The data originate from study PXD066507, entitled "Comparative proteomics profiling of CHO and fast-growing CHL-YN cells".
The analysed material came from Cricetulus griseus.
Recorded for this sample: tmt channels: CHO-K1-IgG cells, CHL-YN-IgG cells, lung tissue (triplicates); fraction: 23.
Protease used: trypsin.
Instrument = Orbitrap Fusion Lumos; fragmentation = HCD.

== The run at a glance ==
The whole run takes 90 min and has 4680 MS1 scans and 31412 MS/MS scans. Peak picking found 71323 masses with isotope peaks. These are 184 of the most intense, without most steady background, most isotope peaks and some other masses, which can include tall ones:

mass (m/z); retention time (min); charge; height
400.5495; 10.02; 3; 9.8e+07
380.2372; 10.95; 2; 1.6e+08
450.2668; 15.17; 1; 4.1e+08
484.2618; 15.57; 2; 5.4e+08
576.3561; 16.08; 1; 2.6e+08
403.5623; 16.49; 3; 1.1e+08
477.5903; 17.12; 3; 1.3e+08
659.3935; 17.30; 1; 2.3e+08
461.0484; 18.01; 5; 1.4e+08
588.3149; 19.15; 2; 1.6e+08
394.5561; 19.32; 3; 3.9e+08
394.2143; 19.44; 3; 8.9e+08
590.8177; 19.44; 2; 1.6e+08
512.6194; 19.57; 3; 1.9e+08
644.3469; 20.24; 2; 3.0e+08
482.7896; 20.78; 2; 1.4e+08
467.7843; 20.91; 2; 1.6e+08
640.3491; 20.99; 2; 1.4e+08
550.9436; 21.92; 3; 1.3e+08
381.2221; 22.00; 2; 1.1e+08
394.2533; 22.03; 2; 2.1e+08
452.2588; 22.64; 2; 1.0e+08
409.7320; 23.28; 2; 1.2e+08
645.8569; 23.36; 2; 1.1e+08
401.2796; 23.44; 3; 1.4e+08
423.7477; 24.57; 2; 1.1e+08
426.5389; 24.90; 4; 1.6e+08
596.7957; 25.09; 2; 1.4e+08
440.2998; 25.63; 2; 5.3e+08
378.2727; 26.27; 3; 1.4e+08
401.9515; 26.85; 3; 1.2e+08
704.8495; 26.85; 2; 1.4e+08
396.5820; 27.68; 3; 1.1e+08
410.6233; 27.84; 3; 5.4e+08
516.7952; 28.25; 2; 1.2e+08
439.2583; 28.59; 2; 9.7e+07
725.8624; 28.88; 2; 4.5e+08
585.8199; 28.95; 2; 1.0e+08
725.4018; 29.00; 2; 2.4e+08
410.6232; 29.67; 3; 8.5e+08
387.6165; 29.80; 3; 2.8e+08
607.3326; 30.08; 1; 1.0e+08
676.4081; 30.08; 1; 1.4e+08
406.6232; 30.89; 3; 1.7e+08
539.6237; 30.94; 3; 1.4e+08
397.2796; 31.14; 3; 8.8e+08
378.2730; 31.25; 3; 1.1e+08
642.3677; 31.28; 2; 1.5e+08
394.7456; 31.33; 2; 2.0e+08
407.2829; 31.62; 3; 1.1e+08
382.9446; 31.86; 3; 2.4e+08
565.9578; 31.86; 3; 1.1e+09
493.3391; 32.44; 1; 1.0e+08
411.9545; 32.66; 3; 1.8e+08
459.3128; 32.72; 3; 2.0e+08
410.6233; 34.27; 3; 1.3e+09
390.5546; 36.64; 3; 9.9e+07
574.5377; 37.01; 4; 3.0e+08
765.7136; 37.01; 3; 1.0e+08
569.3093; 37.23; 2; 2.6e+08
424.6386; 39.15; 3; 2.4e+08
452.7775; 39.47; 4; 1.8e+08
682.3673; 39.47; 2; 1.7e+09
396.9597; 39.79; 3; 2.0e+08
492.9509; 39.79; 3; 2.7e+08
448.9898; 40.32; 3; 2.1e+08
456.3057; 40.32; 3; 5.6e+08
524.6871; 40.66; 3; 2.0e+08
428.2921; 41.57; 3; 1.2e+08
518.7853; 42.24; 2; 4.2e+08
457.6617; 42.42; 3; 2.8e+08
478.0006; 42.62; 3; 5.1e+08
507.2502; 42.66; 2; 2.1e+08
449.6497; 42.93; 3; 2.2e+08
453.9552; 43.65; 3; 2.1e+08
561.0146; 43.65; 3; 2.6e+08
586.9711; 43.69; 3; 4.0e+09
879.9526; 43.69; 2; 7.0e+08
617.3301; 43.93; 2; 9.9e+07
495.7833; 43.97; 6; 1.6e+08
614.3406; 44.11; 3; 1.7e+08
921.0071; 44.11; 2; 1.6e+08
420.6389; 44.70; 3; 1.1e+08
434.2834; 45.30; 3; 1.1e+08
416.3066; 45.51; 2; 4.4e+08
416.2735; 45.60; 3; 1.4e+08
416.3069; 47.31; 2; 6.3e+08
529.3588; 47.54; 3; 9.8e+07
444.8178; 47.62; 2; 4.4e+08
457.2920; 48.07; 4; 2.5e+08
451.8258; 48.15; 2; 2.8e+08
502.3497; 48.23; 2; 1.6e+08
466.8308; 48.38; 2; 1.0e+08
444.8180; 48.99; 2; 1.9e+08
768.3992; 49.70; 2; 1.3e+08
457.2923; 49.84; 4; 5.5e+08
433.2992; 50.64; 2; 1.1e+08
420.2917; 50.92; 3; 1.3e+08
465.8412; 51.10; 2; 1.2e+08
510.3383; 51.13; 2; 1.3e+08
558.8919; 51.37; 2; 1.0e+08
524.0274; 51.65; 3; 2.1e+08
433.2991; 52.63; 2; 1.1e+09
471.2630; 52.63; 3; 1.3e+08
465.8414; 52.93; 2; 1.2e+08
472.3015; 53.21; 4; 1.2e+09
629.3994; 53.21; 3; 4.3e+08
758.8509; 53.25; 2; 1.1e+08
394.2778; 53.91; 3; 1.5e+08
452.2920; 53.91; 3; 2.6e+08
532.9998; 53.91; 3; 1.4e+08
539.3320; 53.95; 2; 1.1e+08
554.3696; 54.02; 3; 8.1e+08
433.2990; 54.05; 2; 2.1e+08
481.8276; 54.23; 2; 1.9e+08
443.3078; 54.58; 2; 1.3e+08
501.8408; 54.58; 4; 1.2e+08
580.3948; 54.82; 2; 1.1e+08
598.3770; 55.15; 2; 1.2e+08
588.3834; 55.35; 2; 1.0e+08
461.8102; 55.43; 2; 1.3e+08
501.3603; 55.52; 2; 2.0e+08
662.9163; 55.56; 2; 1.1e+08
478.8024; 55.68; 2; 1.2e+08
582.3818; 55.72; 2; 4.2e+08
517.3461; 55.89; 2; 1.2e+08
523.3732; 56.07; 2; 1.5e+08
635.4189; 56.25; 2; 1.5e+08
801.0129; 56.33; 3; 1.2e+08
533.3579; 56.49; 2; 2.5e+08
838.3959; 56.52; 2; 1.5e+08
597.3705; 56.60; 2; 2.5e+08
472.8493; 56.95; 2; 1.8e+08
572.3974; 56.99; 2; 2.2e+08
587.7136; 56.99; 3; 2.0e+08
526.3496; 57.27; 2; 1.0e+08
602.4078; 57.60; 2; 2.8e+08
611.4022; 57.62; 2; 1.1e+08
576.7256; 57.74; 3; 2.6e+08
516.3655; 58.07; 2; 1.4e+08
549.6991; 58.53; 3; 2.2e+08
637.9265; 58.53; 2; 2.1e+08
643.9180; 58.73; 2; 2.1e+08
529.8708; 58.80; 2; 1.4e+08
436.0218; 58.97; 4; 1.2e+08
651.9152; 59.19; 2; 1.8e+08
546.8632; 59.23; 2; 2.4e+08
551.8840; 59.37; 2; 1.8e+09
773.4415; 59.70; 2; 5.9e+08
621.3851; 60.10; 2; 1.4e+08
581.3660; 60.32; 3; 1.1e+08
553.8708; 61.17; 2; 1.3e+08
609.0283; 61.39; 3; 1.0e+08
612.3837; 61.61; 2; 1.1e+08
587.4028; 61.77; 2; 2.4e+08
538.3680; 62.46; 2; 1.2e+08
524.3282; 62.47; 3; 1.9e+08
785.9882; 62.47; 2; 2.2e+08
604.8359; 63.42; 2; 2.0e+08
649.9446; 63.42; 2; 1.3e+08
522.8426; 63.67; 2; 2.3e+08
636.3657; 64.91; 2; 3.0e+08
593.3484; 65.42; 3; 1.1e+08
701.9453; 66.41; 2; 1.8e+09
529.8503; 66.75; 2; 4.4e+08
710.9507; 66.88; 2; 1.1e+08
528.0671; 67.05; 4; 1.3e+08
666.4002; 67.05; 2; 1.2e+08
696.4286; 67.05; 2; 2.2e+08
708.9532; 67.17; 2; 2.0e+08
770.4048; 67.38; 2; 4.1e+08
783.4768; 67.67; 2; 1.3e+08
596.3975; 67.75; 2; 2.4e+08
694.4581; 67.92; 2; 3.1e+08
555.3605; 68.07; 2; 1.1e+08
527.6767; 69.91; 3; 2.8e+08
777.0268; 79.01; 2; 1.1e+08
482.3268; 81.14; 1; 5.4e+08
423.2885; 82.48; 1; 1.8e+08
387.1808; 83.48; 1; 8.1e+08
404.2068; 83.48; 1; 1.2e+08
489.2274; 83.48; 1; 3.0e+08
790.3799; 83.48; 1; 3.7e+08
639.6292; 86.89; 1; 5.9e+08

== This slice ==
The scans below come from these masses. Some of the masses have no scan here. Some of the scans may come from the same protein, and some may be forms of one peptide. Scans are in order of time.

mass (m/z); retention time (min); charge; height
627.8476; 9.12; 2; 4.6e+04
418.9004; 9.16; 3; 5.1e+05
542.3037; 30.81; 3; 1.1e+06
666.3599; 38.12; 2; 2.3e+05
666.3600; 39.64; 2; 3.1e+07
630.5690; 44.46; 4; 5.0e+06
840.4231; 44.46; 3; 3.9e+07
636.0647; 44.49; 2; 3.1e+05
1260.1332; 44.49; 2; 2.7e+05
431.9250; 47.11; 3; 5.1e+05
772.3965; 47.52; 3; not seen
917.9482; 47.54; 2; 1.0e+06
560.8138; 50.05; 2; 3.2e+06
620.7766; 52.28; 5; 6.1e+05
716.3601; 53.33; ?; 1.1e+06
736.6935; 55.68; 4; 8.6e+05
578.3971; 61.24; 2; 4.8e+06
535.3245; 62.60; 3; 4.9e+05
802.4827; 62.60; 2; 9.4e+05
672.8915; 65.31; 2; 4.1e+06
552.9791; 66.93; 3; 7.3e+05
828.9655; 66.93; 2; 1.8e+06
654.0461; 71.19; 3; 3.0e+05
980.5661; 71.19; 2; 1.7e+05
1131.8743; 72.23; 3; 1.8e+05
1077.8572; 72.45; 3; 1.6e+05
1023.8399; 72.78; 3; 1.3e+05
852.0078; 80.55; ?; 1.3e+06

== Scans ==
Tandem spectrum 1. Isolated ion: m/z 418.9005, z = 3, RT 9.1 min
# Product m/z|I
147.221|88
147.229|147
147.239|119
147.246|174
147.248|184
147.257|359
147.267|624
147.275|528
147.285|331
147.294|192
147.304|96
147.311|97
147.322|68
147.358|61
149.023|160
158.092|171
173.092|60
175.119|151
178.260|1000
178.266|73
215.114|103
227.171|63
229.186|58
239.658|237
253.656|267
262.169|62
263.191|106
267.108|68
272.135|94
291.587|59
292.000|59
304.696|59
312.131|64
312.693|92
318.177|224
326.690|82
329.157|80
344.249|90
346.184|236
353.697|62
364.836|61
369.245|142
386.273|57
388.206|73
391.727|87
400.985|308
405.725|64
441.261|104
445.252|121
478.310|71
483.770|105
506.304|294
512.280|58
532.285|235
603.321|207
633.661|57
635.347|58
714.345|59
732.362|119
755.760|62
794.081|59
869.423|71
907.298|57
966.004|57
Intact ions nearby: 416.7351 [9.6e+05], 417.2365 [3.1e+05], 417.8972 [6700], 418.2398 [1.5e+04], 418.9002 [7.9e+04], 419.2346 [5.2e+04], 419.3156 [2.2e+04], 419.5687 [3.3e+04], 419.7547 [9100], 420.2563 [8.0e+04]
Candidate sequences:
  [+229.1629]-RHEASVGGGR (prob. 0.99)
Ion assignments: 158.092 y1-NH3; 175.119 y1; 215.114 y2-NH3; 253.656 b2-NH3²⁺; 262.169 b2²⁺; 272.135 y3-NH3; 318.177 b3-NH3²⁺; 326.690 b3²⁺; 329.157 y4-NH3; 346.184 y4; 353.697 b4-NH3²⁺; 386.273 b1; 405.725 b5²⁺; 445.252 y5; 483.770 b7²⁺; 506.304 b2-NH3; 512.280 b8²⁺; 532.285 y6; 603.321 y7; 635.347 b3-NH3; 732.362 y8; 869.423 y9

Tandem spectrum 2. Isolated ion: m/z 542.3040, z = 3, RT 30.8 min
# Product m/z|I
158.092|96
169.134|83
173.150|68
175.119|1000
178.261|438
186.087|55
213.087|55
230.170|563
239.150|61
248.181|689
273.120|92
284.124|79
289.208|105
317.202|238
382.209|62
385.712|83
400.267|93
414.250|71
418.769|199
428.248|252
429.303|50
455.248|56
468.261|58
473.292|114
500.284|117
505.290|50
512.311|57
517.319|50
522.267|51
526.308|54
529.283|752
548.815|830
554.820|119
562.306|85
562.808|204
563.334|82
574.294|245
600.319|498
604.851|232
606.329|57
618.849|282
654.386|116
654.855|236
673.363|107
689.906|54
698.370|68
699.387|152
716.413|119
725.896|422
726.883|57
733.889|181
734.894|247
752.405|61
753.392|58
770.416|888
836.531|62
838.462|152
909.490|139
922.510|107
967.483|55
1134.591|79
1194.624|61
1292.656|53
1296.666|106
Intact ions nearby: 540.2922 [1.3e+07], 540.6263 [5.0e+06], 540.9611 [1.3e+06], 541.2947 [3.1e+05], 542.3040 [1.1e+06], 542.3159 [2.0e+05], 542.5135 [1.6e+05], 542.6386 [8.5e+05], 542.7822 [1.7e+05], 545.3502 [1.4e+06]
Candidate sequences:
  [+229.1629]-SPDAVRPVGQVDR (prob. 0.99)
Ion assignments: 158.092 y1-NH3; 175.119 y1; 186.087 int GQ; 213.087 int PD; 230.170 intact tag; 273.120 y2-NH3; 284.124 int PDA; 289.208 a1; 317.202 b1; 382.209 int PVGQ; 385.712 y7²⁺; 428.248 b6²⁺; 455.248 y8-NH3²⁺; 468.261 b7-NH3²⁺; 526.308 b8²⁺; 529.283 b3; 548.815 y10²⁺; 554.820 b9²⁺; 574.294 y5; 600.319 b4; 606.329 y11²⁺; 618.849 b10²⁺; 654.855 y12²⁺; 673.363 y6; 699.387 b5; 725.896 b12²⁺; 752.405 y7-H2O; 753.392 y7-NH3; 770.416 y7; 838.462 b6-NH3; 909.490 y8-NH3; 1194.624 y11-NH3

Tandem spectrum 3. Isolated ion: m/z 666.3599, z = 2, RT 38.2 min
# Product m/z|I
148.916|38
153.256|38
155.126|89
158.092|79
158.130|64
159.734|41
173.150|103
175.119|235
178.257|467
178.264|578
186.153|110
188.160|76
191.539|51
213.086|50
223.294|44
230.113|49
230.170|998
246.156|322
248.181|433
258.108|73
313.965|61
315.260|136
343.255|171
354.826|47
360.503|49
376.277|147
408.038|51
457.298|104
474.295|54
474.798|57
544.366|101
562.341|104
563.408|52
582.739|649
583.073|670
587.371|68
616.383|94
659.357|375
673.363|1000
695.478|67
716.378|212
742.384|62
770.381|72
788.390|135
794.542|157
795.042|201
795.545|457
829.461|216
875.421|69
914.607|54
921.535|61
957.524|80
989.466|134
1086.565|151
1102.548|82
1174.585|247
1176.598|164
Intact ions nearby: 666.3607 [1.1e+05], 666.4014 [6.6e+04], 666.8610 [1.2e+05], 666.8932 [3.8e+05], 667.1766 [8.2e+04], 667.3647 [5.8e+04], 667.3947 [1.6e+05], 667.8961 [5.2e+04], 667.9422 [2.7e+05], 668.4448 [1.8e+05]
Candidate sequences:
  [+229.1629]-LNSDGLQEAR (prob. 0.99)
Ion assignments: 158.092 y1-NH3; 175.119 y1; 230.170 intact tag; 246.156 y2; 315.260 a1; 343.255 b1; 457.298 b2; 659.357 b4; 673.363 y6; 716.378 b5; 770.381 y7-H2O; 788.390 y7; 829.461 b6; 875.421 y8; 957.524 b7; 989.466 y9; 1086.565 b8

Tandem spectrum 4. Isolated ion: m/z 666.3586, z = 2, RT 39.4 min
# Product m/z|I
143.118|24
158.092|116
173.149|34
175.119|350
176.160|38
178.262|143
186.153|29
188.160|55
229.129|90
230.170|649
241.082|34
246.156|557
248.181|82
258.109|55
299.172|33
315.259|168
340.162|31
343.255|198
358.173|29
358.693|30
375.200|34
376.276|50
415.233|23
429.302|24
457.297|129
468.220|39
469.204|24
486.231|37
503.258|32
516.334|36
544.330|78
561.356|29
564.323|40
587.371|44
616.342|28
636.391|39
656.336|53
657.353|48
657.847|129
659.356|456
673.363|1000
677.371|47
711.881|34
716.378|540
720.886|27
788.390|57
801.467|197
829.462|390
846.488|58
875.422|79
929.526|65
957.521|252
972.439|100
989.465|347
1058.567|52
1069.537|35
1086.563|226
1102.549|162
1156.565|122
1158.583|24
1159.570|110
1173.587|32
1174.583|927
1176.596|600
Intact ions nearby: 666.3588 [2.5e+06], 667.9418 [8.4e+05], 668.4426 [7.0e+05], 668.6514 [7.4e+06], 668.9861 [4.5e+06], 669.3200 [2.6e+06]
Same precursor as scan 3. Recurring here: that scan's b7, b8, y1, y2, y6, y7, y8 and y9.
Candidate sequences:
  [+229.1629]-LNSDGLQEAR (prob. 0.99)
Ion assignments: 158.092 y1-NH3; 175.119 y1; 229.129 y2-NH3; 230.170 intact tag; 246.156 y2; 258.109 int QE; 299.172 int GLQ; 315.259 a1; 343.255 b1; 358.173 y3-NH3; 375.200 y3; 429.302 a2; 457.297 b2; 486.231 y4-NH3; 503.258 y4; 516.334 a3; 544.330 b3; 616.342 y5; 656.336 y6-NH3; 657.353 parent-H2O²⁺; 657.847 parent-NH3²⁺; 659.356 b4; 673.363 y6; 716.378 b5; 788.390 y7; 801.467 a6; 829.462 b6; 875.422 y8; 929.526 a7; 957.521 b7; 972.439 y9-NH3; 989.465 y9; 1058.567 a8; 1069.537 b8-NH3; 1086.563 b8

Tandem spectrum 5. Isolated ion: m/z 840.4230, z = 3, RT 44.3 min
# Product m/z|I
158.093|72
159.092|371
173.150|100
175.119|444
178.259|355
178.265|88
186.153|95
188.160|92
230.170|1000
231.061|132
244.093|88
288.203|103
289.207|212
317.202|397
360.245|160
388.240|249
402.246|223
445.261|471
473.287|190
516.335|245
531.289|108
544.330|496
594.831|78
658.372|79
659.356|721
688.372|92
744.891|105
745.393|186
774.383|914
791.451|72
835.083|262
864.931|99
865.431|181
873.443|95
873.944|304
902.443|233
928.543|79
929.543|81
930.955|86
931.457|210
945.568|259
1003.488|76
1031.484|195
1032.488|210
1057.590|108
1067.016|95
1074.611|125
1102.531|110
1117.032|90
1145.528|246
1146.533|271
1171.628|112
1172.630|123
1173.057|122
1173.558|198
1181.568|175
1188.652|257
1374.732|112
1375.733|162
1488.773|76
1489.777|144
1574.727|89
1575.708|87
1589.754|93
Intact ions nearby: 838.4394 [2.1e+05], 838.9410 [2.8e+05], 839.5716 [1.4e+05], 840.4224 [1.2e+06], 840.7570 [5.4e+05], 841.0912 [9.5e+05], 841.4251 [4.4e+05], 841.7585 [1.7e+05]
Candidate sequences:
  [+229.1629]-SAGVDDQENWNEGK[+229.1629]ENIR (prob. 0.99)
Ion assignments: 158.093 y1-NH3; 159.092 imm W; 175.119 y1; 230.170 intact tag; 231.061 int DD; 244.093 int DQ; 288.203 y2; 289.207 a1; 317.202 b1; 360.245 a2; 388.240 b2; 402.246 y3; 445.261 b3; 473.287 y6²⁺; 516.335 a4; 531.289 y4; 544.330 b4; 594.831 y8²⁺; 658.372 int NEGK[+229.1629]; 659.356 b5; 744.891 y10²⁺; 745.393 y10²⁺ 13C; 774.383 b6; 864.931 y12-NH3²⁺; 865.431 y12-NH3²⁺ 13C; 873.443 y12²⁺; 902.443 b7; 928.543 y6-NH3; 929.543 y6-NH3 13C; 930.955 y13²⁺; 945.568 y6; 1003.488 a8; 1031.484 b8; 1032.488 b8 13C; 1057.590 y7-NH3; 1074.611 y7; 1145.528 b9; 1146.533 b9 13C; 1171.628 y8-NH3; 1172.630 y8-NH3 13C; 1188.652 y8; 1374.732 y9; 1375.733 y9 13C; 1488.773 y10

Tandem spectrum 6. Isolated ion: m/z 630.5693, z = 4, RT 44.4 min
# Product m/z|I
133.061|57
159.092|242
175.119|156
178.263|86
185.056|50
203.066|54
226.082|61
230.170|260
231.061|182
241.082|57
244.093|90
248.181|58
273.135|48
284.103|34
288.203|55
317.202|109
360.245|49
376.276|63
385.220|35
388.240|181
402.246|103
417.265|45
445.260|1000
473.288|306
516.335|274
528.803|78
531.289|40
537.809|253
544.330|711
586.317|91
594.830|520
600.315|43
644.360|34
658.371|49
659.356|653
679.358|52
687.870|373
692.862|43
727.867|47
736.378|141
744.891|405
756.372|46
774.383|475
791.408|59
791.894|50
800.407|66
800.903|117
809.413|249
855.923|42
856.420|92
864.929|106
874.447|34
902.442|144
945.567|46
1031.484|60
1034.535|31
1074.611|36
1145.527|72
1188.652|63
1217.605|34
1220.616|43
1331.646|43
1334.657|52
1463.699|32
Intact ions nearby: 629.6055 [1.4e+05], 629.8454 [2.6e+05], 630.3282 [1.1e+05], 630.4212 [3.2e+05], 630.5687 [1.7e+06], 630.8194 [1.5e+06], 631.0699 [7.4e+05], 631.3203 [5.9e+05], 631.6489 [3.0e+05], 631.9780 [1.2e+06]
The same neutral mass as scan 5, at another charge and at about the same time. The peaks in common include scan 5's y3, y4, y6, y6²⁺, y7, y8, y8²⁺ and y10²⁺.
Candidate sequences:
  [+229.1629]-SAGVDDQENWNEGK[+229.1629]ENIR (prob. 0.99)
Ion assignments: 159.092 imm W; 175.119 y1; 203.066 int DD-CO; 230.170 intact tag; 231.061 int DD; 244.093 int DQ; 288.203 y2; 317.202 b1; 360.245 a2; 385.220 y3-NH3; 388.240 b2; 402.246 y3; 417.265 a3; 445.260 b3; 473.288 y6²⁺; 516.335 a4; 528.803 y7-H2O²⁺; 531.289 y4; 537.809 y7²⁺; 544.330 b4; 586.317 y8-NH3²⁺; 594.830 y8²⁺; 658.371 int NEGK[+229.1629]; 659.356 b5; 679.358 y9-NH3²⁺; 687.870 y9²⁺; 736.378 y10-NH3²⁺; 744.891 y10²⁺; 756.372 b6-H2O; 774.383 b6; 800.407 y11-H2O²⁺; 800.903 y11-NH3²⁺; 809.413 y11²⁺; 864.929 y12-NH3²⁺; 874.447 a7; 902.442 b7; 945.567 y6; 1031.484 b8; 1074.611 y7; 1145.527 b9; 1188.652 y8

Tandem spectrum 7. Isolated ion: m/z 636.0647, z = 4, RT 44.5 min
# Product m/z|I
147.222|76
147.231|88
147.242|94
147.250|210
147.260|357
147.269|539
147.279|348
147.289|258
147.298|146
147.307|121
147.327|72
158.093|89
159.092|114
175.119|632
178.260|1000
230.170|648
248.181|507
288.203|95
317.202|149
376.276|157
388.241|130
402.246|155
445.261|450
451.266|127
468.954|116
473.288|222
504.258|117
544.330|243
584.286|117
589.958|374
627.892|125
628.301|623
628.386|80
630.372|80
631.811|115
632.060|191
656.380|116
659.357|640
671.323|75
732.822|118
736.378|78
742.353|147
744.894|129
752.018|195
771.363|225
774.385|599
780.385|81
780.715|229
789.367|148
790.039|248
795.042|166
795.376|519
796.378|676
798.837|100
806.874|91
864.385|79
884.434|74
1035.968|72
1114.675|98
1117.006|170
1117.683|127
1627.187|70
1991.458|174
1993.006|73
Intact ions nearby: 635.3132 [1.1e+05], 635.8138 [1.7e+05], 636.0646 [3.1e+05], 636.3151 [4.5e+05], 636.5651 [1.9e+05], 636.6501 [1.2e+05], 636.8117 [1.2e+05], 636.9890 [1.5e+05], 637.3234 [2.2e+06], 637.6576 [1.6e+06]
Compared with scan 6, the neutral mass is about 21.98 Da heavier. Shared peaks include that scan's b4, b5, b6, y1, y2, y3, y6²⁺ and y10²⁺.
Candidate sequences:
  [+229.1629]-SAGVDDQENWNEGK[+229.1629]ENIR, carrying a sodium ion in place of a proton (+21.982 Da) at an undetermined site (prob. 0.90)
Ion assignments: 158.093 y1-NH3; 159.092 imm W; 175.119 y1; 230.170 intact tag; 288.203 y2; 317.202 b1; 388.241 b2; 402.246 y3; 445.261 b3; 473.288 y6²⁺; 544.330 b4; 589.958 y12³⁺; 628.301 y13³⁺; 631.811 parent-NH3⁴⁺; 632.060 parent-NH3⁴⁺ 13C; 659.357 b5; 736.378 y10-NH3²⁺; 742.353 y17³⁺; 744.894 y10²⁺; 774.385 b6; 884.434 y12²⁺

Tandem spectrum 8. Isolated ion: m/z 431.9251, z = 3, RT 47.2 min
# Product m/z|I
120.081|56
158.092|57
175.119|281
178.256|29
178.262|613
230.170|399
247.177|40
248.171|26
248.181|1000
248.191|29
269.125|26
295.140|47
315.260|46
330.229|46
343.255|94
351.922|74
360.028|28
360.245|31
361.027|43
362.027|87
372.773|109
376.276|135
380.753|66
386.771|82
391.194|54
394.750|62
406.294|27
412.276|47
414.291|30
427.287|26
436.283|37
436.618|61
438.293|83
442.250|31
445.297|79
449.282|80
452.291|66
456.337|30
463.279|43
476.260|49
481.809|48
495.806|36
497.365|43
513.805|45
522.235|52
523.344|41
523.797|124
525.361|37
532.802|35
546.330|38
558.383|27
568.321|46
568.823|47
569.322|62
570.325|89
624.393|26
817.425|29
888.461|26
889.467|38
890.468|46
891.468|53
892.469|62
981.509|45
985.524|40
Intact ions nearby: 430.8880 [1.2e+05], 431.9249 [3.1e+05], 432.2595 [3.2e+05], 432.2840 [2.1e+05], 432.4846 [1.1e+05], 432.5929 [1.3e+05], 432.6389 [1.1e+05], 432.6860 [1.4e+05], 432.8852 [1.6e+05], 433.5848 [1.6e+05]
Candidate sequences: unassigned

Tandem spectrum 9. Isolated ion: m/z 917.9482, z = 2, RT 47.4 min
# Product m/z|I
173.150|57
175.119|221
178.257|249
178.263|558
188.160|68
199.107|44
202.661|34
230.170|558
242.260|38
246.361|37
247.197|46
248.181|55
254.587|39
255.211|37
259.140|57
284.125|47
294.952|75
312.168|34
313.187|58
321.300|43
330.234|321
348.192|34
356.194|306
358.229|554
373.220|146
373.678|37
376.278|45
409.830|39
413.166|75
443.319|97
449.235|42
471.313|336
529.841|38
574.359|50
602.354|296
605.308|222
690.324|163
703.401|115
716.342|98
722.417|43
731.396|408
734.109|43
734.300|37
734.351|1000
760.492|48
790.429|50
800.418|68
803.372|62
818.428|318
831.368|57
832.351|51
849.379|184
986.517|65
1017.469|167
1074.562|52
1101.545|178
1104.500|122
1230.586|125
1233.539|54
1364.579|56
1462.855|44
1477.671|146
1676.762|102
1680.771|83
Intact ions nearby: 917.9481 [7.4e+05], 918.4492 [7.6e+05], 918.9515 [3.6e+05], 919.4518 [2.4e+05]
Candidate sequences:
  [+229.1629]-QLMESPAN[+0.9840]EMTPTR (prob. 0.99)
Ion assignments: 175.119 y1; 199.107 int TP; 230.170 intact tag; 259.140 y2-NH3; 284.125 int PAN[+0.9840]; 330.234 a1; 356.194 y3-NH3; 358.229 b1; 373.220 y3; 413.166 int PAN[+0.9840]E; 443.319 a2; 471.313 b2; 574.359 a3; 602.354 b3; 605.308 y5; 703.401 a4; 716.342 y6-H2O; 731.396 b4; 734.351 y6; 790.429 a5; 800.418 b5-H2O; 818.428 b5; 831.368 y7-H2O; 832.351 y7-NH3; 849.379 y7; 986.517 b7; 1017.469 y9; 1101.545 b8; 1104.500 y10; 1230.586 b9; 1233.539 y11; 1364.579 y12; 1477.671 y13

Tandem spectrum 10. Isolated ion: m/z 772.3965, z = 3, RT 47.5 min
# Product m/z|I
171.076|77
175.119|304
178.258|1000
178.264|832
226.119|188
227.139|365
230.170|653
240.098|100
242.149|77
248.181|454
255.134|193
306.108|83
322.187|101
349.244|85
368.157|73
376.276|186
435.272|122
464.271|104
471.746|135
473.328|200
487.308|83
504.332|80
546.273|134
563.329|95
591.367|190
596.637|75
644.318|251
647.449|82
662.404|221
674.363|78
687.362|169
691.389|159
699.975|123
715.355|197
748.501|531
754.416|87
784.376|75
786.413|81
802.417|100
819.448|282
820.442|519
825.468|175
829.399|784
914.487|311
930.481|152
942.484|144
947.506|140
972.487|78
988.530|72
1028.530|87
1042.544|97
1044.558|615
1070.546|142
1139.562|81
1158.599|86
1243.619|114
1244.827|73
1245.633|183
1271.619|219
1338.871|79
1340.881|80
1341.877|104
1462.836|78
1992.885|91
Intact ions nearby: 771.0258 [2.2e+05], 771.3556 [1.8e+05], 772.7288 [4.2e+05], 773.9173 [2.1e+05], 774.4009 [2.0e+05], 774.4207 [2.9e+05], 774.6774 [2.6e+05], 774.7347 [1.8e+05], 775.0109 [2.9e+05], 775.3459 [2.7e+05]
Candidate sequences:
  IRENMANLQSNPQQQQLFR (prob. 0.99)
Ion assignments: 175.119 y1; 322.187 y2; 435.272 y3; 471.746 b8²⁺; 563.329 y4; 644.318 b5; 674.363 y5-NH3; 687.362 a6; 691.389 y5; 715.355 b6; 802.417 y6-NH3; 819.448 y6; 829.399 b7; 914.487 a8; 930.481 y7-NH3; 942.484 b8; 947.506 y7; 1042.544 a9; 1044.558 y8; 1070.546 b9; 1139.562 b10-H2O; 1158.599 y9; 1243.619 a11; 1245.633 y10; 1271.619 b11

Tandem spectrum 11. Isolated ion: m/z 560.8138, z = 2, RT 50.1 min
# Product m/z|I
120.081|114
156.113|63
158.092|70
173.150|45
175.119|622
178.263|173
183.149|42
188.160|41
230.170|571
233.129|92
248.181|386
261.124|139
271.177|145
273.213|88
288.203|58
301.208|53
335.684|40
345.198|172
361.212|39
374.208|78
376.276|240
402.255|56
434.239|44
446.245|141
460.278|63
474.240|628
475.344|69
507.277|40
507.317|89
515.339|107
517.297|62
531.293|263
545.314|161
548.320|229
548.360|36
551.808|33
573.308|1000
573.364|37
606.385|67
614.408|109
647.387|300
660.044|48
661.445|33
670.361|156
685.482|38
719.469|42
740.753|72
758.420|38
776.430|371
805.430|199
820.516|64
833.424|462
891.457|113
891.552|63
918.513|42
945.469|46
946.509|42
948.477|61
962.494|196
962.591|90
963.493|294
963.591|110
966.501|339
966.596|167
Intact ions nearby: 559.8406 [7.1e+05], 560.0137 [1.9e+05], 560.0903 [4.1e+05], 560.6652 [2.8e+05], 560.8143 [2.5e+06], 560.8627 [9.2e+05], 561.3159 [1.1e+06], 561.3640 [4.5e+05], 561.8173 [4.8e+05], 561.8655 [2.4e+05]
Candidate sequences:
  [+229.1629]-DEVPYLR (prob. 0.99)
Ion assignments: 158.092 y1-NH3; 175.119 y1; 230.170 intact tag; 233.129 int PY-CO; 261.124 int PY; 271.177 y2-NH3; 288.203 y2; 345.198 b1; 374.208 int PYL; 434.239 y3-NH3; 446.245 a2; 474.240 b2; 531.293 y4-NH3; 545.314 a3; 548.320 y4; 551.808 parent-H2O²⁺; 573.308 b3; 647.387 y5; 670.361 b4; 758.420 y6-H2O; 776.430 y6; 805.430 a5; 833.424 b5; 918.513 a6; 946.509 b6

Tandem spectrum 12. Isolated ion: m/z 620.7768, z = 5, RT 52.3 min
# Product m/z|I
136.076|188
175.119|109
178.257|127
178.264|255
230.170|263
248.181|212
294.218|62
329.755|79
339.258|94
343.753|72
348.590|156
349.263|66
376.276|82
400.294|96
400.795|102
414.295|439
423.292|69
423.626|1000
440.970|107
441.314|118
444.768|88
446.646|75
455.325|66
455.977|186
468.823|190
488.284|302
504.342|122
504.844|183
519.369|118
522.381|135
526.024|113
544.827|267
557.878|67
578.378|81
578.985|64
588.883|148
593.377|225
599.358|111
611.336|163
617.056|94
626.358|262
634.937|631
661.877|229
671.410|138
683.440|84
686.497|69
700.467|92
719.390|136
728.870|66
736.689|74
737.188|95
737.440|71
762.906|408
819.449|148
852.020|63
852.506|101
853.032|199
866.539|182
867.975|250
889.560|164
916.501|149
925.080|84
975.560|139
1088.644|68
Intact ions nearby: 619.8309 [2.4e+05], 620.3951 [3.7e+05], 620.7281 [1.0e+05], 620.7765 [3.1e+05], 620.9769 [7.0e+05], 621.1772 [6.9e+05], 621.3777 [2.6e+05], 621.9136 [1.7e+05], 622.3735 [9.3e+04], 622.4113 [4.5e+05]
Candidate sequences:
  [+229.1629]-K[+229.1629]VK[+229.1629]PQPPLSDAYLSGMPAK[+229.1629]R (prob. 0.99)
Ion assignments: 136.076 imm Y; 175.119 y1; 230.170 intact tag; 294.218 b1²⁺; 343.753 b2²⁺; 348.590 b3³⁺; 423.626 b5³⁺; 444.768 y6²⁺; 455.977 b6³⁺; 488.284 y7²⁺; 522.381 b3²⁺; 526.024 b8³⁺; 544.827 y8²⁺; 578.985 y14³⁺; 593.377 b10³⁺; 611.336 y15³⁺; 617.056 b11³⁺; 626.358 y9²⁺; 634.937 b5²⁺; 661.877 y10²⁺; 671.410 b12³⁺; 683.440 y4-NH3; 686.497 b2; 700.467 y4; 719.390 y11²⁺; 762.906 y12²⁺; 819.449 y13²⁺; 867.975 y14²⁺; 889.560 b10²⁺; 916.501 y15²⁺; 925.080 b11²⁺; 975.560 y7; 1088.644 y8

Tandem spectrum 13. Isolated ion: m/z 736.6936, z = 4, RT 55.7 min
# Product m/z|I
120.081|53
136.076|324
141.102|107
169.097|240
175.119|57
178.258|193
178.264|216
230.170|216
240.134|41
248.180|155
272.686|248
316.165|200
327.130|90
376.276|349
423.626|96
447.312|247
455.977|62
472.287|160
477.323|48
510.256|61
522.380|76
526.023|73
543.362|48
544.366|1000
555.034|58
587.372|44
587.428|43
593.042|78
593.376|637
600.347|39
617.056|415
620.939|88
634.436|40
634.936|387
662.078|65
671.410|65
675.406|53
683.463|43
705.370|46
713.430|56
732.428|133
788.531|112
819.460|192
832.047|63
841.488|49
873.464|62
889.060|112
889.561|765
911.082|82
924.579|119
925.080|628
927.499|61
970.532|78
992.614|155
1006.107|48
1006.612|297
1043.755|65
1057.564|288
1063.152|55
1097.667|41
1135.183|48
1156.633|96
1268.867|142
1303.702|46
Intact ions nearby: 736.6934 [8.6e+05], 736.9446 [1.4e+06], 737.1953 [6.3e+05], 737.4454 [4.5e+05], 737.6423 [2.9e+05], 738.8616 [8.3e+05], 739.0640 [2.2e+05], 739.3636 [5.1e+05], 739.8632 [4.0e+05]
Against scan 12, this peptide measures about 156.10 Da lighter. Recurring here: that scan's b5³⁺, b6³⁺, b8³⁺, b10²⁺, b10³⁺, b11²⁺, b11³⁺ and b12³⁺. Shifted by that mass: that scan's y4 to 544.366 (y3 here), y7 to 819.460 (y6 here).
Candidate sequences:
  [+229.1629]-K[+229.1629]VK[+229.1629]PQPPLSDAYLSGMPAK[+229.1629] (prob. 0.99)
Ion assignments: 136.076 imm Y; 141.102 int PA-CO; 169.097 int PA; 230.170 intact tag; 272.686 y3²⁺; 376.276 y1; 423.626 b5³⁺; 447.312 y2; 455.977 b6³⁺; 510.256 int PPLSD; 522.380 b3²⁺; 526.023 b8³⁺; 544.366 y3; 555.034 b9³⁺; 587.428 b1; 593.376 b10³⁺; 617.056 b11³⁺; 634.936 b5²⁺; 671.410 b12³⁺; 675.406 y4; 683.463 b6²⁺; 732.428 y5; 788.531 b8²⁺; 819.460 y6; 832.047 b9²⁺; 889.561 b10²⁺; 925.080 b11²⁺; 1006.612 b12²⁺; 1043.755 b3; 1063.152 b13²⁺; 1097.667 b14-H2O²⁺; 1135.183 b15²⁺; 1268.867 b5

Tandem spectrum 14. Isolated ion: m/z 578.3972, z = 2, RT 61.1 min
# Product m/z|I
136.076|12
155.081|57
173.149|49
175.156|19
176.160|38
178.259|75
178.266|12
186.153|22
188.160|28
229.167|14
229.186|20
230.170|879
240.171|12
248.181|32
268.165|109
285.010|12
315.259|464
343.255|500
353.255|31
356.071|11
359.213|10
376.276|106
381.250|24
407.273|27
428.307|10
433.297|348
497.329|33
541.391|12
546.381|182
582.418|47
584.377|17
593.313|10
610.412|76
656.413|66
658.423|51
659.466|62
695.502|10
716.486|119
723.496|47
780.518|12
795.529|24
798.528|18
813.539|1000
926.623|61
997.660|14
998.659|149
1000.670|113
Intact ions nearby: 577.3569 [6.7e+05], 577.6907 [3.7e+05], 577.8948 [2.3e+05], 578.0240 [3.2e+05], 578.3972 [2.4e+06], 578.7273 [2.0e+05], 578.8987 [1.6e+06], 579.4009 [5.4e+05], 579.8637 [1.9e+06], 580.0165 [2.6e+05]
Candidate sequences:
  [+229.1629]-LPGLIGK[+229.1629] (prob. 0.99)
Ion assignments: 155.081 int PG; 230.170 intact tag; 268.165 int PGL; 315.259 a1; 343.255 b1; 376.276 y1; 381.250 int PGLI; 407.273 y6²⁺; 433.297 y2; 497.329 b3; 546.381 y3; 582.418 a4; 610.412 b4; 659.466 y4; 695.502 a5; 716.486 y5; 723.496 b5; 780.518 b6; 813.539 y6

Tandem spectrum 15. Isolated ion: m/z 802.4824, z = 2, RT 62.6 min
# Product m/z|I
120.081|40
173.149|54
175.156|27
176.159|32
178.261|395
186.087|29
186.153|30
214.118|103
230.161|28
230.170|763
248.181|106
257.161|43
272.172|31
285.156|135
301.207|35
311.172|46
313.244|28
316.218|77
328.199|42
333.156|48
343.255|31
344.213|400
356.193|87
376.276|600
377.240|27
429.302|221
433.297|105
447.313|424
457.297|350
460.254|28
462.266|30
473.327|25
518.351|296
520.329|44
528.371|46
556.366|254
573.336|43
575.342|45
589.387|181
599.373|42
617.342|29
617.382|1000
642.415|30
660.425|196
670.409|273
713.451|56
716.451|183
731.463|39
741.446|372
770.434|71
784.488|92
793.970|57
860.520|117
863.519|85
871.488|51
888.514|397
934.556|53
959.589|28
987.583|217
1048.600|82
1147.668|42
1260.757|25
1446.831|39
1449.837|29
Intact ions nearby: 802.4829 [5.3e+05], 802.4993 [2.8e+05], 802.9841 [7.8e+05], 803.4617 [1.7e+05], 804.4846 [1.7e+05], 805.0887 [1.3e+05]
Candidate sequences:
  [+229.1629]-NLVNAFVPSGK[+229.1629] (prob. 0.99)
Ion assignments: 120.081 imm F; 186.087 int NA; 214.118 int VN; 230.170 intact tag; 285.156 int VNA; 316.218 a1; 333.156 int NAF; 344.213 b1; 376.276 y1; 429.302 a2; 433.297 y2; 457.297 b2; 520.329 y3; 528.371 a3; 556.366 b3; 599.373 y4-H2O; 617.382 y4; 642.415 a4; 670.409 b4; 713.451 a5; 716.451 y5; 741.446 b5; 793.970 parent-NH3²⁺; 860.520 a6; 863.519 y6; 871.488 b6-NH3; 888.514 b6; 934.556 y7; 959.589 a7; 987.583 b7; 1048.600 y8; 1147.668 y9; 1260.757 y10

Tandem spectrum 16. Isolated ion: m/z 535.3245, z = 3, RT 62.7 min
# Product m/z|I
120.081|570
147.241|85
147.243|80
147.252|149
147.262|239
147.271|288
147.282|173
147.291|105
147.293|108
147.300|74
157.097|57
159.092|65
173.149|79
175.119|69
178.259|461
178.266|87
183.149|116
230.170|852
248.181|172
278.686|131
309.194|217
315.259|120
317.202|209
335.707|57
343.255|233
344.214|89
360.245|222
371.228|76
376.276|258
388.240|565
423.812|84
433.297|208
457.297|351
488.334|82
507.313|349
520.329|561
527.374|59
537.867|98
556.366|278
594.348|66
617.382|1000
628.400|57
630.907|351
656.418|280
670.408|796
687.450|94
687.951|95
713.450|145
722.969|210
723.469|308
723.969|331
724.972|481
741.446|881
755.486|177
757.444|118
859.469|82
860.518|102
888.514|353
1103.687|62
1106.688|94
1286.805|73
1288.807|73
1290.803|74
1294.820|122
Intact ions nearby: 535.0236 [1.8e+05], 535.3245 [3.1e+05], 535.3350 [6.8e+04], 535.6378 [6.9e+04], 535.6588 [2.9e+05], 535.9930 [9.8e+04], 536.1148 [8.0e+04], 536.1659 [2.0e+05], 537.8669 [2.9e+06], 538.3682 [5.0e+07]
Same neutral mass as scan 15, in a different charge state and at about the same time. The peaks in common include that scan's b3, b4, b5, b6, y1, y2, y3 and y4.
Candidate sequences:
  [+229.1629]-NLVNAFVPSGK[+229.1629] (prob. 0.99)
Ion assignments: 120.081 imm F; 230.170 intact tag; 309.194 y4²⁺; 344.214 b1; 376.276 y1; 433.297 y2; 457.297 b2; 520.329 y3; 556.366 b3; 617.382 y4; 670.408 b4; 713.450 a5; 741.446 b5; 860.518 a6; 888.514 b6

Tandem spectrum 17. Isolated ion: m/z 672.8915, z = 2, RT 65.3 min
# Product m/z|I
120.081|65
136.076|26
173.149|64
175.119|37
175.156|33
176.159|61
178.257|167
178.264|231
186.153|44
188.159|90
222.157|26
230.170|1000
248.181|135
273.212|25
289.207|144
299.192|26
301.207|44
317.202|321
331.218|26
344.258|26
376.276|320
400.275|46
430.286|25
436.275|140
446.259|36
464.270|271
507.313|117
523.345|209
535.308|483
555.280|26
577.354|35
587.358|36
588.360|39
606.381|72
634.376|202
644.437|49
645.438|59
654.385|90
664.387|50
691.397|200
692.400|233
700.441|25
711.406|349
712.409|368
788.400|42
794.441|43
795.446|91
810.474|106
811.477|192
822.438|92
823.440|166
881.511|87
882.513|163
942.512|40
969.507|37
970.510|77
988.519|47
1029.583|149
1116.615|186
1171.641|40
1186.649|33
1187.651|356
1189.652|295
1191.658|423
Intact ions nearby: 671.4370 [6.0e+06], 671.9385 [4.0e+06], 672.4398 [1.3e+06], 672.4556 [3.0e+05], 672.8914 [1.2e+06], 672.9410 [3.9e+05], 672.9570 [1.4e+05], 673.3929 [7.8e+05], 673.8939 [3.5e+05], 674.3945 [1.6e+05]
Candidate sequences:
  [+229.1629]-SFAVGMFK[+229.1629] (prob. 0.99)
Ion assignments: 120.081 imm F; 230.170 intact tag; 289.207 a1; 317.202 b1; 376.276 y1; 436.275 a2; 446.259 b2-H2O; 464.270 b2; 507.313 a3; 523.345 y2; 535.308 b3; 606.381 a4; 634.376 b4; 654.385 y3; 691.397 b5; 711.406 y4; 794.441 a6; 810.474 y5; 822.438 b6; 881.511 y6; 969.507 b7

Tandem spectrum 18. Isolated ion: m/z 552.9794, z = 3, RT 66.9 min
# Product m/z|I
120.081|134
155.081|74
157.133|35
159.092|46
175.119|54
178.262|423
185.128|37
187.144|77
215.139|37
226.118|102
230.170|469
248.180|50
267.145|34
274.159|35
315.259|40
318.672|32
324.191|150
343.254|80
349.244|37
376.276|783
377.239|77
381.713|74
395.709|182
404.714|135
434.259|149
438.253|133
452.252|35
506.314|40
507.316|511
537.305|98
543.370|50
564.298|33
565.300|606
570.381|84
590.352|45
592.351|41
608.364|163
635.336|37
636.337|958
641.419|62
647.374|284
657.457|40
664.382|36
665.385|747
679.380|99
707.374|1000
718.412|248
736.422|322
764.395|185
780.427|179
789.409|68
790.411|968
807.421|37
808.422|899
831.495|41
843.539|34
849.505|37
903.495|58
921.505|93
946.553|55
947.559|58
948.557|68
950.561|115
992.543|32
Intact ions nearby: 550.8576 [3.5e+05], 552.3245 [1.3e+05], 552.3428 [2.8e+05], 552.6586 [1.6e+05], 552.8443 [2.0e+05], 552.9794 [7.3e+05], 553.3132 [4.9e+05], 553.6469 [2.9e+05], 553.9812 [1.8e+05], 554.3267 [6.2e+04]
Candidate sequences:
  [+229.1629]-FGMAATLAGTMK[+229.1629] (prob. 0.99)
Ion assignments: 120.081 imm F; 157.133 int LA-CO; 185.128 int LA; 187.144 int TL-CO; 215.139 int TL; 230.170 intact tag; 324.191 y4-H2O²⁺; 349.244 a1; 376.276 y1; 377.239 b1; 434.259 b2; 507.316 y2; 537.305 a3; 565.300 b3; 590.352 y3-H2O; 608.364 y3; 636.337 b4; 647.374 y4-H2O; 665.385 y4; 679.380 a5; 707.374 b5; 718.412 y5-H2O; 736.422 y5; 780.427 a6; 790.411 b6-H2O; 808.422 b6; 831.495 y6-H2O; 849.505 y6; 903.495 b7-H2O; 921.505 b7; 950.561 y7; 992.543 b8

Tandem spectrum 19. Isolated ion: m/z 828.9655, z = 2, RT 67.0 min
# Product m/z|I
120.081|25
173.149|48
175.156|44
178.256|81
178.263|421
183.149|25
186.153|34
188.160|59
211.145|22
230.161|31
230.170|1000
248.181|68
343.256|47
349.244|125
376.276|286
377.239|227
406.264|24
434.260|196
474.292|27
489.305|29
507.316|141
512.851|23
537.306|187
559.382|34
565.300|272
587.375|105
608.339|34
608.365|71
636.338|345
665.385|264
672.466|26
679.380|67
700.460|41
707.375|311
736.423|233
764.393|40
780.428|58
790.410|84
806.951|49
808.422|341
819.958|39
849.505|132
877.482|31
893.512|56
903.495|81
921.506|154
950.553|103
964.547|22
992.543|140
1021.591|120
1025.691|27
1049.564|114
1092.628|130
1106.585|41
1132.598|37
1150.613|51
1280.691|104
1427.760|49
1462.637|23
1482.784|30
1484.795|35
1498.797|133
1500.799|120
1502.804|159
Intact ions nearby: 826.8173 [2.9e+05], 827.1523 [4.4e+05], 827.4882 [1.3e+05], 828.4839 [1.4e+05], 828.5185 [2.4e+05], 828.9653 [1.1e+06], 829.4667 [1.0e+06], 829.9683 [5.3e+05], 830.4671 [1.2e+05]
The same neutral mass as scan 18, at another charge and at about the same time. Recurring here: scan 18's b8, y1, y2, y3, y4, y5, y6 and y7.
Candidate sequences:
  [+229.1629]-FGMAATLAGTMK[+229.1629] (prob. 0.99)
Ion assignments: 120.081 imm F; 230.170 intact tag; 349.244 a1; 376.276 y1; 377.239 b1; 406.264 a2; 434.260 b2; 489.305 y2-H2O; 507.316 y2; 537.306 a3; 565.300 b3; 608.339 a4; 608.365 y3; 636.338 b4; 665.385 y4; 679.380 a5; 707.375 b5; 736.423 y5; 780.428 a6; 790.410 b6-H2O; 808.422 b6; 819.958 parent-H2O²⁺; 849.505 y6; 893.512 a7; 903.495 b7-H2O; 921.506 b7; 950.553 y7; 964.547 a8; 992.543 b8; 1021.591 y8; 1049.564 b9; 1092.628 y9; 1132.598 b10-H2O; 1150.613 b10; 1280.691 y11

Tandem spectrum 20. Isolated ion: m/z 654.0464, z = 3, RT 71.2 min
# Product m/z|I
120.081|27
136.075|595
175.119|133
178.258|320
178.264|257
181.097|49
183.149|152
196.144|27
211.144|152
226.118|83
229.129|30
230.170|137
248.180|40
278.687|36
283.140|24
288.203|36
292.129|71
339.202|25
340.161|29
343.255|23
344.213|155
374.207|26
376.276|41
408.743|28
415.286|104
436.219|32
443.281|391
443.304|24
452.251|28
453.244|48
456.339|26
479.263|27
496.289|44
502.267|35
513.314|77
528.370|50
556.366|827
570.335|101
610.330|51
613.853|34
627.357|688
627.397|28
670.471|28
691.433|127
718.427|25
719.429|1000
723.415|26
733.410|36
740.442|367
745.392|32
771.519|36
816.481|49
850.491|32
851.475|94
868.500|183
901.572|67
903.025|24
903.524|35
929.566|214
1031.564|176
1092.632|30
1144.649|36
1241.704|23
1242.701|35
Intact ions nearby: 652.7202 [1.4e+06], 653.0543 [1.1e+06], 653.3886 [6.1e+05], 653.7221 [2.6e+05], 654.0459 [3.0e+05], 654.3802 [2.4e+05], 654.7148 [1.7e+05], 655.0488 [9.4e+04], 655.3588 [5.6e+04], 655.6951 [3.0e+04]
Candidate sequences:
  [+229.1629]-NVLYPLYQLGGPQLR (prob. 0.99)
Ion assignments: 136.075 imm Y; 175.119 y1; 183.149 int PL-CO; 211.144 int PL; 226.118 int PQ; 230.170 intact tag; 283.140 int GPQ; 288.203 y2; 292.129 int YQ; 339.202 int PQL; 340.161 int GGPQ; 344.213 b1; 374.207 int LYP; 415.286 a2; 443.281 b2; 496.289 y4-NH3; 502.267 int PLYQ; 513.314 y4; 528.370 a3; 556.366 b3; 570.335 y5; 610.330 y6-NH3; 627.357 y6; 691.433 a4; 719.429 b4; 723.415 y7-NH3; 740.442 y7; 816.481 b5; 851.475 y8-NH3; 868.500 y8; 901.572 a6; 929.566 b6; 1031.564 y9; 1092.632 b7; 1144.649 y10; 1241.704 y11; 1242.701 y11 13C

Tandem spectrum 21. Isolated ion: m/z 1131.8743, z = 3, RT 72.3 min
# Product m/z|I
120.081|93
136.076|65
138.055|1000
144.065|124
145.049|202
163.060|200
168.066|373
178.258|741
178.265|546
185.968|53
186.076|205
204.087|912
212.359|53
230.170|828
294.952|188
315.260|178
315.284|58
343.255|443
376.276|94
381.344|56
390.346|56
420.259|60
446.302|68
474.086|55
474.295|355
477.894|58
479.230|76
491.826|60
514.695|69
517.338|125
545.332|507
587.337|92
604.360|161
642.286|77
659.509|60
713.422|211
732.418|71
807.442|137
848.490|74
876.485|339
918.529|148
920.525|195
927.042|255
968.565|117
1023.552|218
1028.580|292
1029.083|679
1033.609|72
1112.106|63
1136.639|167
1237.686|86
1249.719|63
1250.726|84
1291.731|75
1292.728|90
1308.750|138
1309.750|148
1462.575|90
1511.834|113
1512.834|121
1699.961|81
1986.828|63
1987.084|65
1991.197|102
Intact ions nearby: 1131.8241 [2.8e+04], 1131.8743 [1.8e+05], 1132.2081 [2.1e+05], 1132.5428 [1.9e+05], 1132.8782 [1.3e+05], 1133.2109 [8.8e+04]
Candidate sequences:
  [+229.1629]-LMAPAYFILGGN[+1540.5285]K[+229.1629] (prob. 0.90)
Ion assignments: 120.081 imm F; 136.076 imm Y; 138.055 HexNAc fragment oxonium; 144.065 HexNAc fragment oxonium; 168.066 HexNAc-2H2O oxonium; 186.076 HexNAc-H2O oxonium; 204.087 HexNAc oxonium; 230.170 intact tag; 315.260 a1; 343.255 b1; 376.276 y1; 446.302 a2; 474.295 b2; 479.230 int PAYF; 517.338 a3; 545.332 b3; 587.337 y4-NH3; 604.360 y4; 713.422 b5; 848.490 a6; 876.485 b6; 927.042 Y0²⁺; 1023.552 b7; 1028.580 Y1²⁺; 1029.083 Y1²⁺ 13C; 1136.639 b8; 1249.719 b9; 1250.726 b9 13C; 1291.731 y10-NH3; 1292.728 y10-NH3 13C; 1308.750 y10; 1309.750 y10 13C

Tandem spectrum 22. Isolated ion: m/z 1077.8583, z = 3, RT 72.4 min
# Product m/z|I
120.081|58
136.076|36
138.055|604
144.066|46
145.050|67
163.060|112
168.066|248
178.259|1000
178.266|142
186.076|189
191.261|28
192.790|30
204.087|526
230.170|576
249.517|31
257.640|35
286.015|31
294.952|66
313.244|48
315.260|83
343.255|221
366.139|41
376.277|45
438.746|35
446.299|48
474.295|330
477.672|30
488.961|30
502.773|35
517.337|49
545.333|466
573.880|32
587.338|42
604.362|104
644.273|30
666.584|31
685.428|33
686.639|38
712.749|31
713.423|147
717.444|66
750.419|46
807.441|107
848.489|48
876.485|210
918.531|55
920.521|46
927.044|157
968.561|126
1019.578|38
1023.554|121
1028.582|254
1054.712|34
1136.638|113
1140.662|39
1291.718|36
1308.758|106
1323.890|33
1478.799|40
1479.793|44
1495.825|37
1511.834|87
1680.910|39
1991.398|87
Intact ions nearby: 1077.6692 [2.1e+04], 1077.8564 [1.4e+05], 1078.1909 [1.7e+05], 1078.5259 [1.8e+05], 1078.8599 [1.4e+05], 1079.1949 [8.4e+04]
Candidate sequences:
  [+229.1629]-LMAPAYFILGGN[+1378.4757]K[+229.1629] (prob. 0.90)
Ion assignments: 120.081 imm F; 136.076 imm Y; 138.055 HexNAc fragment oxonium; 144.066 HexNAc fragment oxonium; 168.066 HexNAc-2H2O oxonium; 186.076 HexNAc-H2O oxonium; 204.087 HexNAc oxonium; 230.170 intact tag; 315.260 a1; 343.255 b1; 366.139 HexHexNAc oxonium; 376.277 y1; 446.299 a2; 474.295 b2; 517.337 a3; 545.333 b3; 587.338 y4-NH3; 604.362 y4; 685.428 a5; 713.423 b5; 717.444 y5; 848.489 a6; 876.485 b6; 927.044 Y0²⁺; 1023.554 b7; 1028.582 Y1²⁺; 1136.638 b8; 1140.662 y8; 1291.718 y10-NH3; 1308.758 y10

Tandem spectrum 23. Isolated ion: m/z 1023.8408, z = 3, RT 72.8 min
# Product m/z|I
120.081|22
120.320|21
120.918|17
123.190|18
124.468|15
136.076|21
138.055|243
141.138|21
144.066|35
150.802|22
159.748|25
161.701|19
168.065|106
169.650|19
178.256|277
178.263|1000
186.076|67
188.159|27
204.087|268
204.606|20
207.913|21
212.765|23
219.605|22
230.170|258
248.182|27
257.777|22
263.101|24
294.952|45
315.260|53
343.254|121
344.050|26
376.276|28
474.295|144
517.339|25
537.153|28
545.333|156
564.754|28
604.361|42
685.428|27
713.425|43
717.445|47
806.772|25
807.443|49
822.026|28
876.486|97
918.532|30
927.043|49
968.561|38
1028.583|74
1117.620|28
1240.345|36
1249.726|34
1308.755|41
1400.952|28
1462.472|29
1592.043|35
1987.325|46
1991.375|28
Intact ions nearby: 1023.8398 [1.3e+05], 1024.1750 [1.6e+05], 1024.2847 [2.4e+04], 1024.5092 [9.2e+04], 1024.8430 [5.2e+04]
Candidate sequences:
  [+229.1629]-LMAPAYFILGGN[+1216.4229]K[+229.1629] (prob. 0.90)
Ion assignments: 120.081 imm F; 136.076 imm Y; 138.055 HexNAc fragment oxonium; 144.066 HexNAc fragment oxonium; 168.065 HexNAc-2H2O oxonium; 186.076 HexNAc-H2O oxonium; 204.087 HexNAc oxonium; 230.170 intact tag; 315.260 a1; 343.254 b1; 376.276 y1; 474.295 b2; 517.339 a3; 545.333 b3; 604.361 y4; 685.428 a5; 713.425 b5; 717.445 y5; 876.486 b6; 927.043 Y0²⁺; 1028.583 Y1²⁺; 1249.726 b9; 1308.755 y10

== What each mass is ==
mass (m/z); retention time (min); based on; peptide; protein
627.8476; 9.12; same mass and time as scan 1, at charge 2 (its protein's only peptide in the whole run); [+229.1629]-RHEASVGGGR; Mlf2 (rests on one peptide)
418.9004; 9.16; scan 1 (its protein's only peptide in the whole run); [+229.1629]-RHEASVGGGR; Mlf2 (rests on one peptide)
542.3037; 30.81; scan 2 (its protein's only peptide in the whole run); [+229.1629]-SPDAVRPVGQVDR; Szt2 (rests on one peptide)
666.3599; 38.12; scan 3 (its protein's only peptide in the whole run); [+229.1629]-LNSDGLQEAR; Bpgm (rests on one peptide)
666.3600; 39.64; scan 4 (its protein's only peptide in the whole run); [+229.1629]-LNSDGLQEAR; Bpgm (rests on one peptide)
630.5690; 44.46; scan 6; [+229.1629]-SAGVDDQENWNEGK[+229.1629]ENIR; Lap3
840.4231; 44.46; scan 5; [+229.1629]-SAGVDDQENWNEGK[+229.1629]ENIR; Lap3
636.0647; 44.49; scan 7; [+229.1629]-SAGVDDQENWNEGK[+229.1629]ENIR, carrying a sodium ion in place of a proton (+21.982 Da) at an undetermined site; Lap3
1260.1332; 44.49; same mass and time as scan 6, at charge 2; [+229.1629]-SAGVDDQENWNEGK[+229.1629]ENIR; Lap3
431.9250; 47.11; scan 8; no label; -
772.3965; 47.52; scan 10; IRENMANLQSNPQQQQLFR; Acadvl
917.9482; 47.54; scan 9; [+229.1629]-QLMESPAN[+0.9840]EMTPTR; Lap3
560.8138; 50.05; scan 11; [+229.1629]-DEVPYLR; Lap3
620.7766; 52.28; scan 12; [+229.1629]-K[+229.1629]VK[+229.1629]PQPPLSDAYLSGMPAK[+229.1629]R; Bag6
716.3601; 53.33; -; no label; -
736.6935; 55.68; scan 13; [+229.1629]-K[+229.1629]VK[+229.1629]PQPPLSDAYLSGMPAK[+229.1629]; Bag6
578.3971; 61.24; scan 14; [+229.1629]-LPGLIGK[+229.1629]; Asah1
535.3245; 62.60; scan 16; [+229.1629]-NLVNAFVPSGK[+229.1629]; Asah1
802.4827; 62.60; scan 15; [+229.1629]-NLVNAFVPSGK[+229.1629]; Asah1
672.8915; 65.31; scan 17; [+229.1629]-SFAVGMFK[+229.1629]; Acadvl
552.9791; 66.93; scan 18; [+229.1629]-FGMAATLAGTMK[+229.1629]; Acadvl
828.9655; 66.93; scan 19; [+229.1629]-FGMAATLAGTMK[+229.1629]; Acadvl
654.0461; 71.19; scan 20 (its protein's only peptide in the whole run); [+229.1629]-NVLYPLYQLGGPQLR; Mrpl23 (rests on one peptide)
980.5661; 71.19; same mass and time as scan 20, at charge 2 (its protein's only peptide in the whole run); [+229.1629]-NVLYPLYQLGGPQLR; Mrpl23 (rests on one peptide)
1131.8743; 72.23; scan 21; [+229.1629]-LMAPAYFILGGN[+1540.5285]K[+229.1629]; Asah1
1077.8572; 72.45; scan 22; [+229.1629]-LMAPAYFILGGN[+1378.4757]K[+229.1629]; Asah1
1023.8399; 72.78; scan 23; [+229.1629]-LMAPAYFILGGN[+1216.4229]K[+229.1629]; Asah1
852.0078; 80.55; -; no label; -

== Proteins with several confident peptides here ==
- Scans 5, 6, 7, 9 and 11: 3 peptides of Cytosol aminopeptidase (Lap3, A0A098KXE1). These scans cover residues 105-122, 201-214 and 490-496 of its 519 residues.
- Scans 10, 17, 18 and 19: 3 peptides of Very long-chain specific acyl-CoA dehydrogenase, mitochondrial (Acadvl, G3GYA2). These scans cover residues 69-76, 339-350 and 611-629 of its 652 residues.
- Scans 12 and 13: 2 peptides of Large proline-rich protein BAG6 (Bag6, A0A9J7J2H4). These scans cover residues 1094-1113 of its 1195 residues.
- Scans 14, 15, 16, 21, 22 and 23: 3 peptides of Acid ceramidase (Asah1, A0A9J7EZ11). These scans cover residues 137-147, 156-162 and 330-342 of its 450 residues.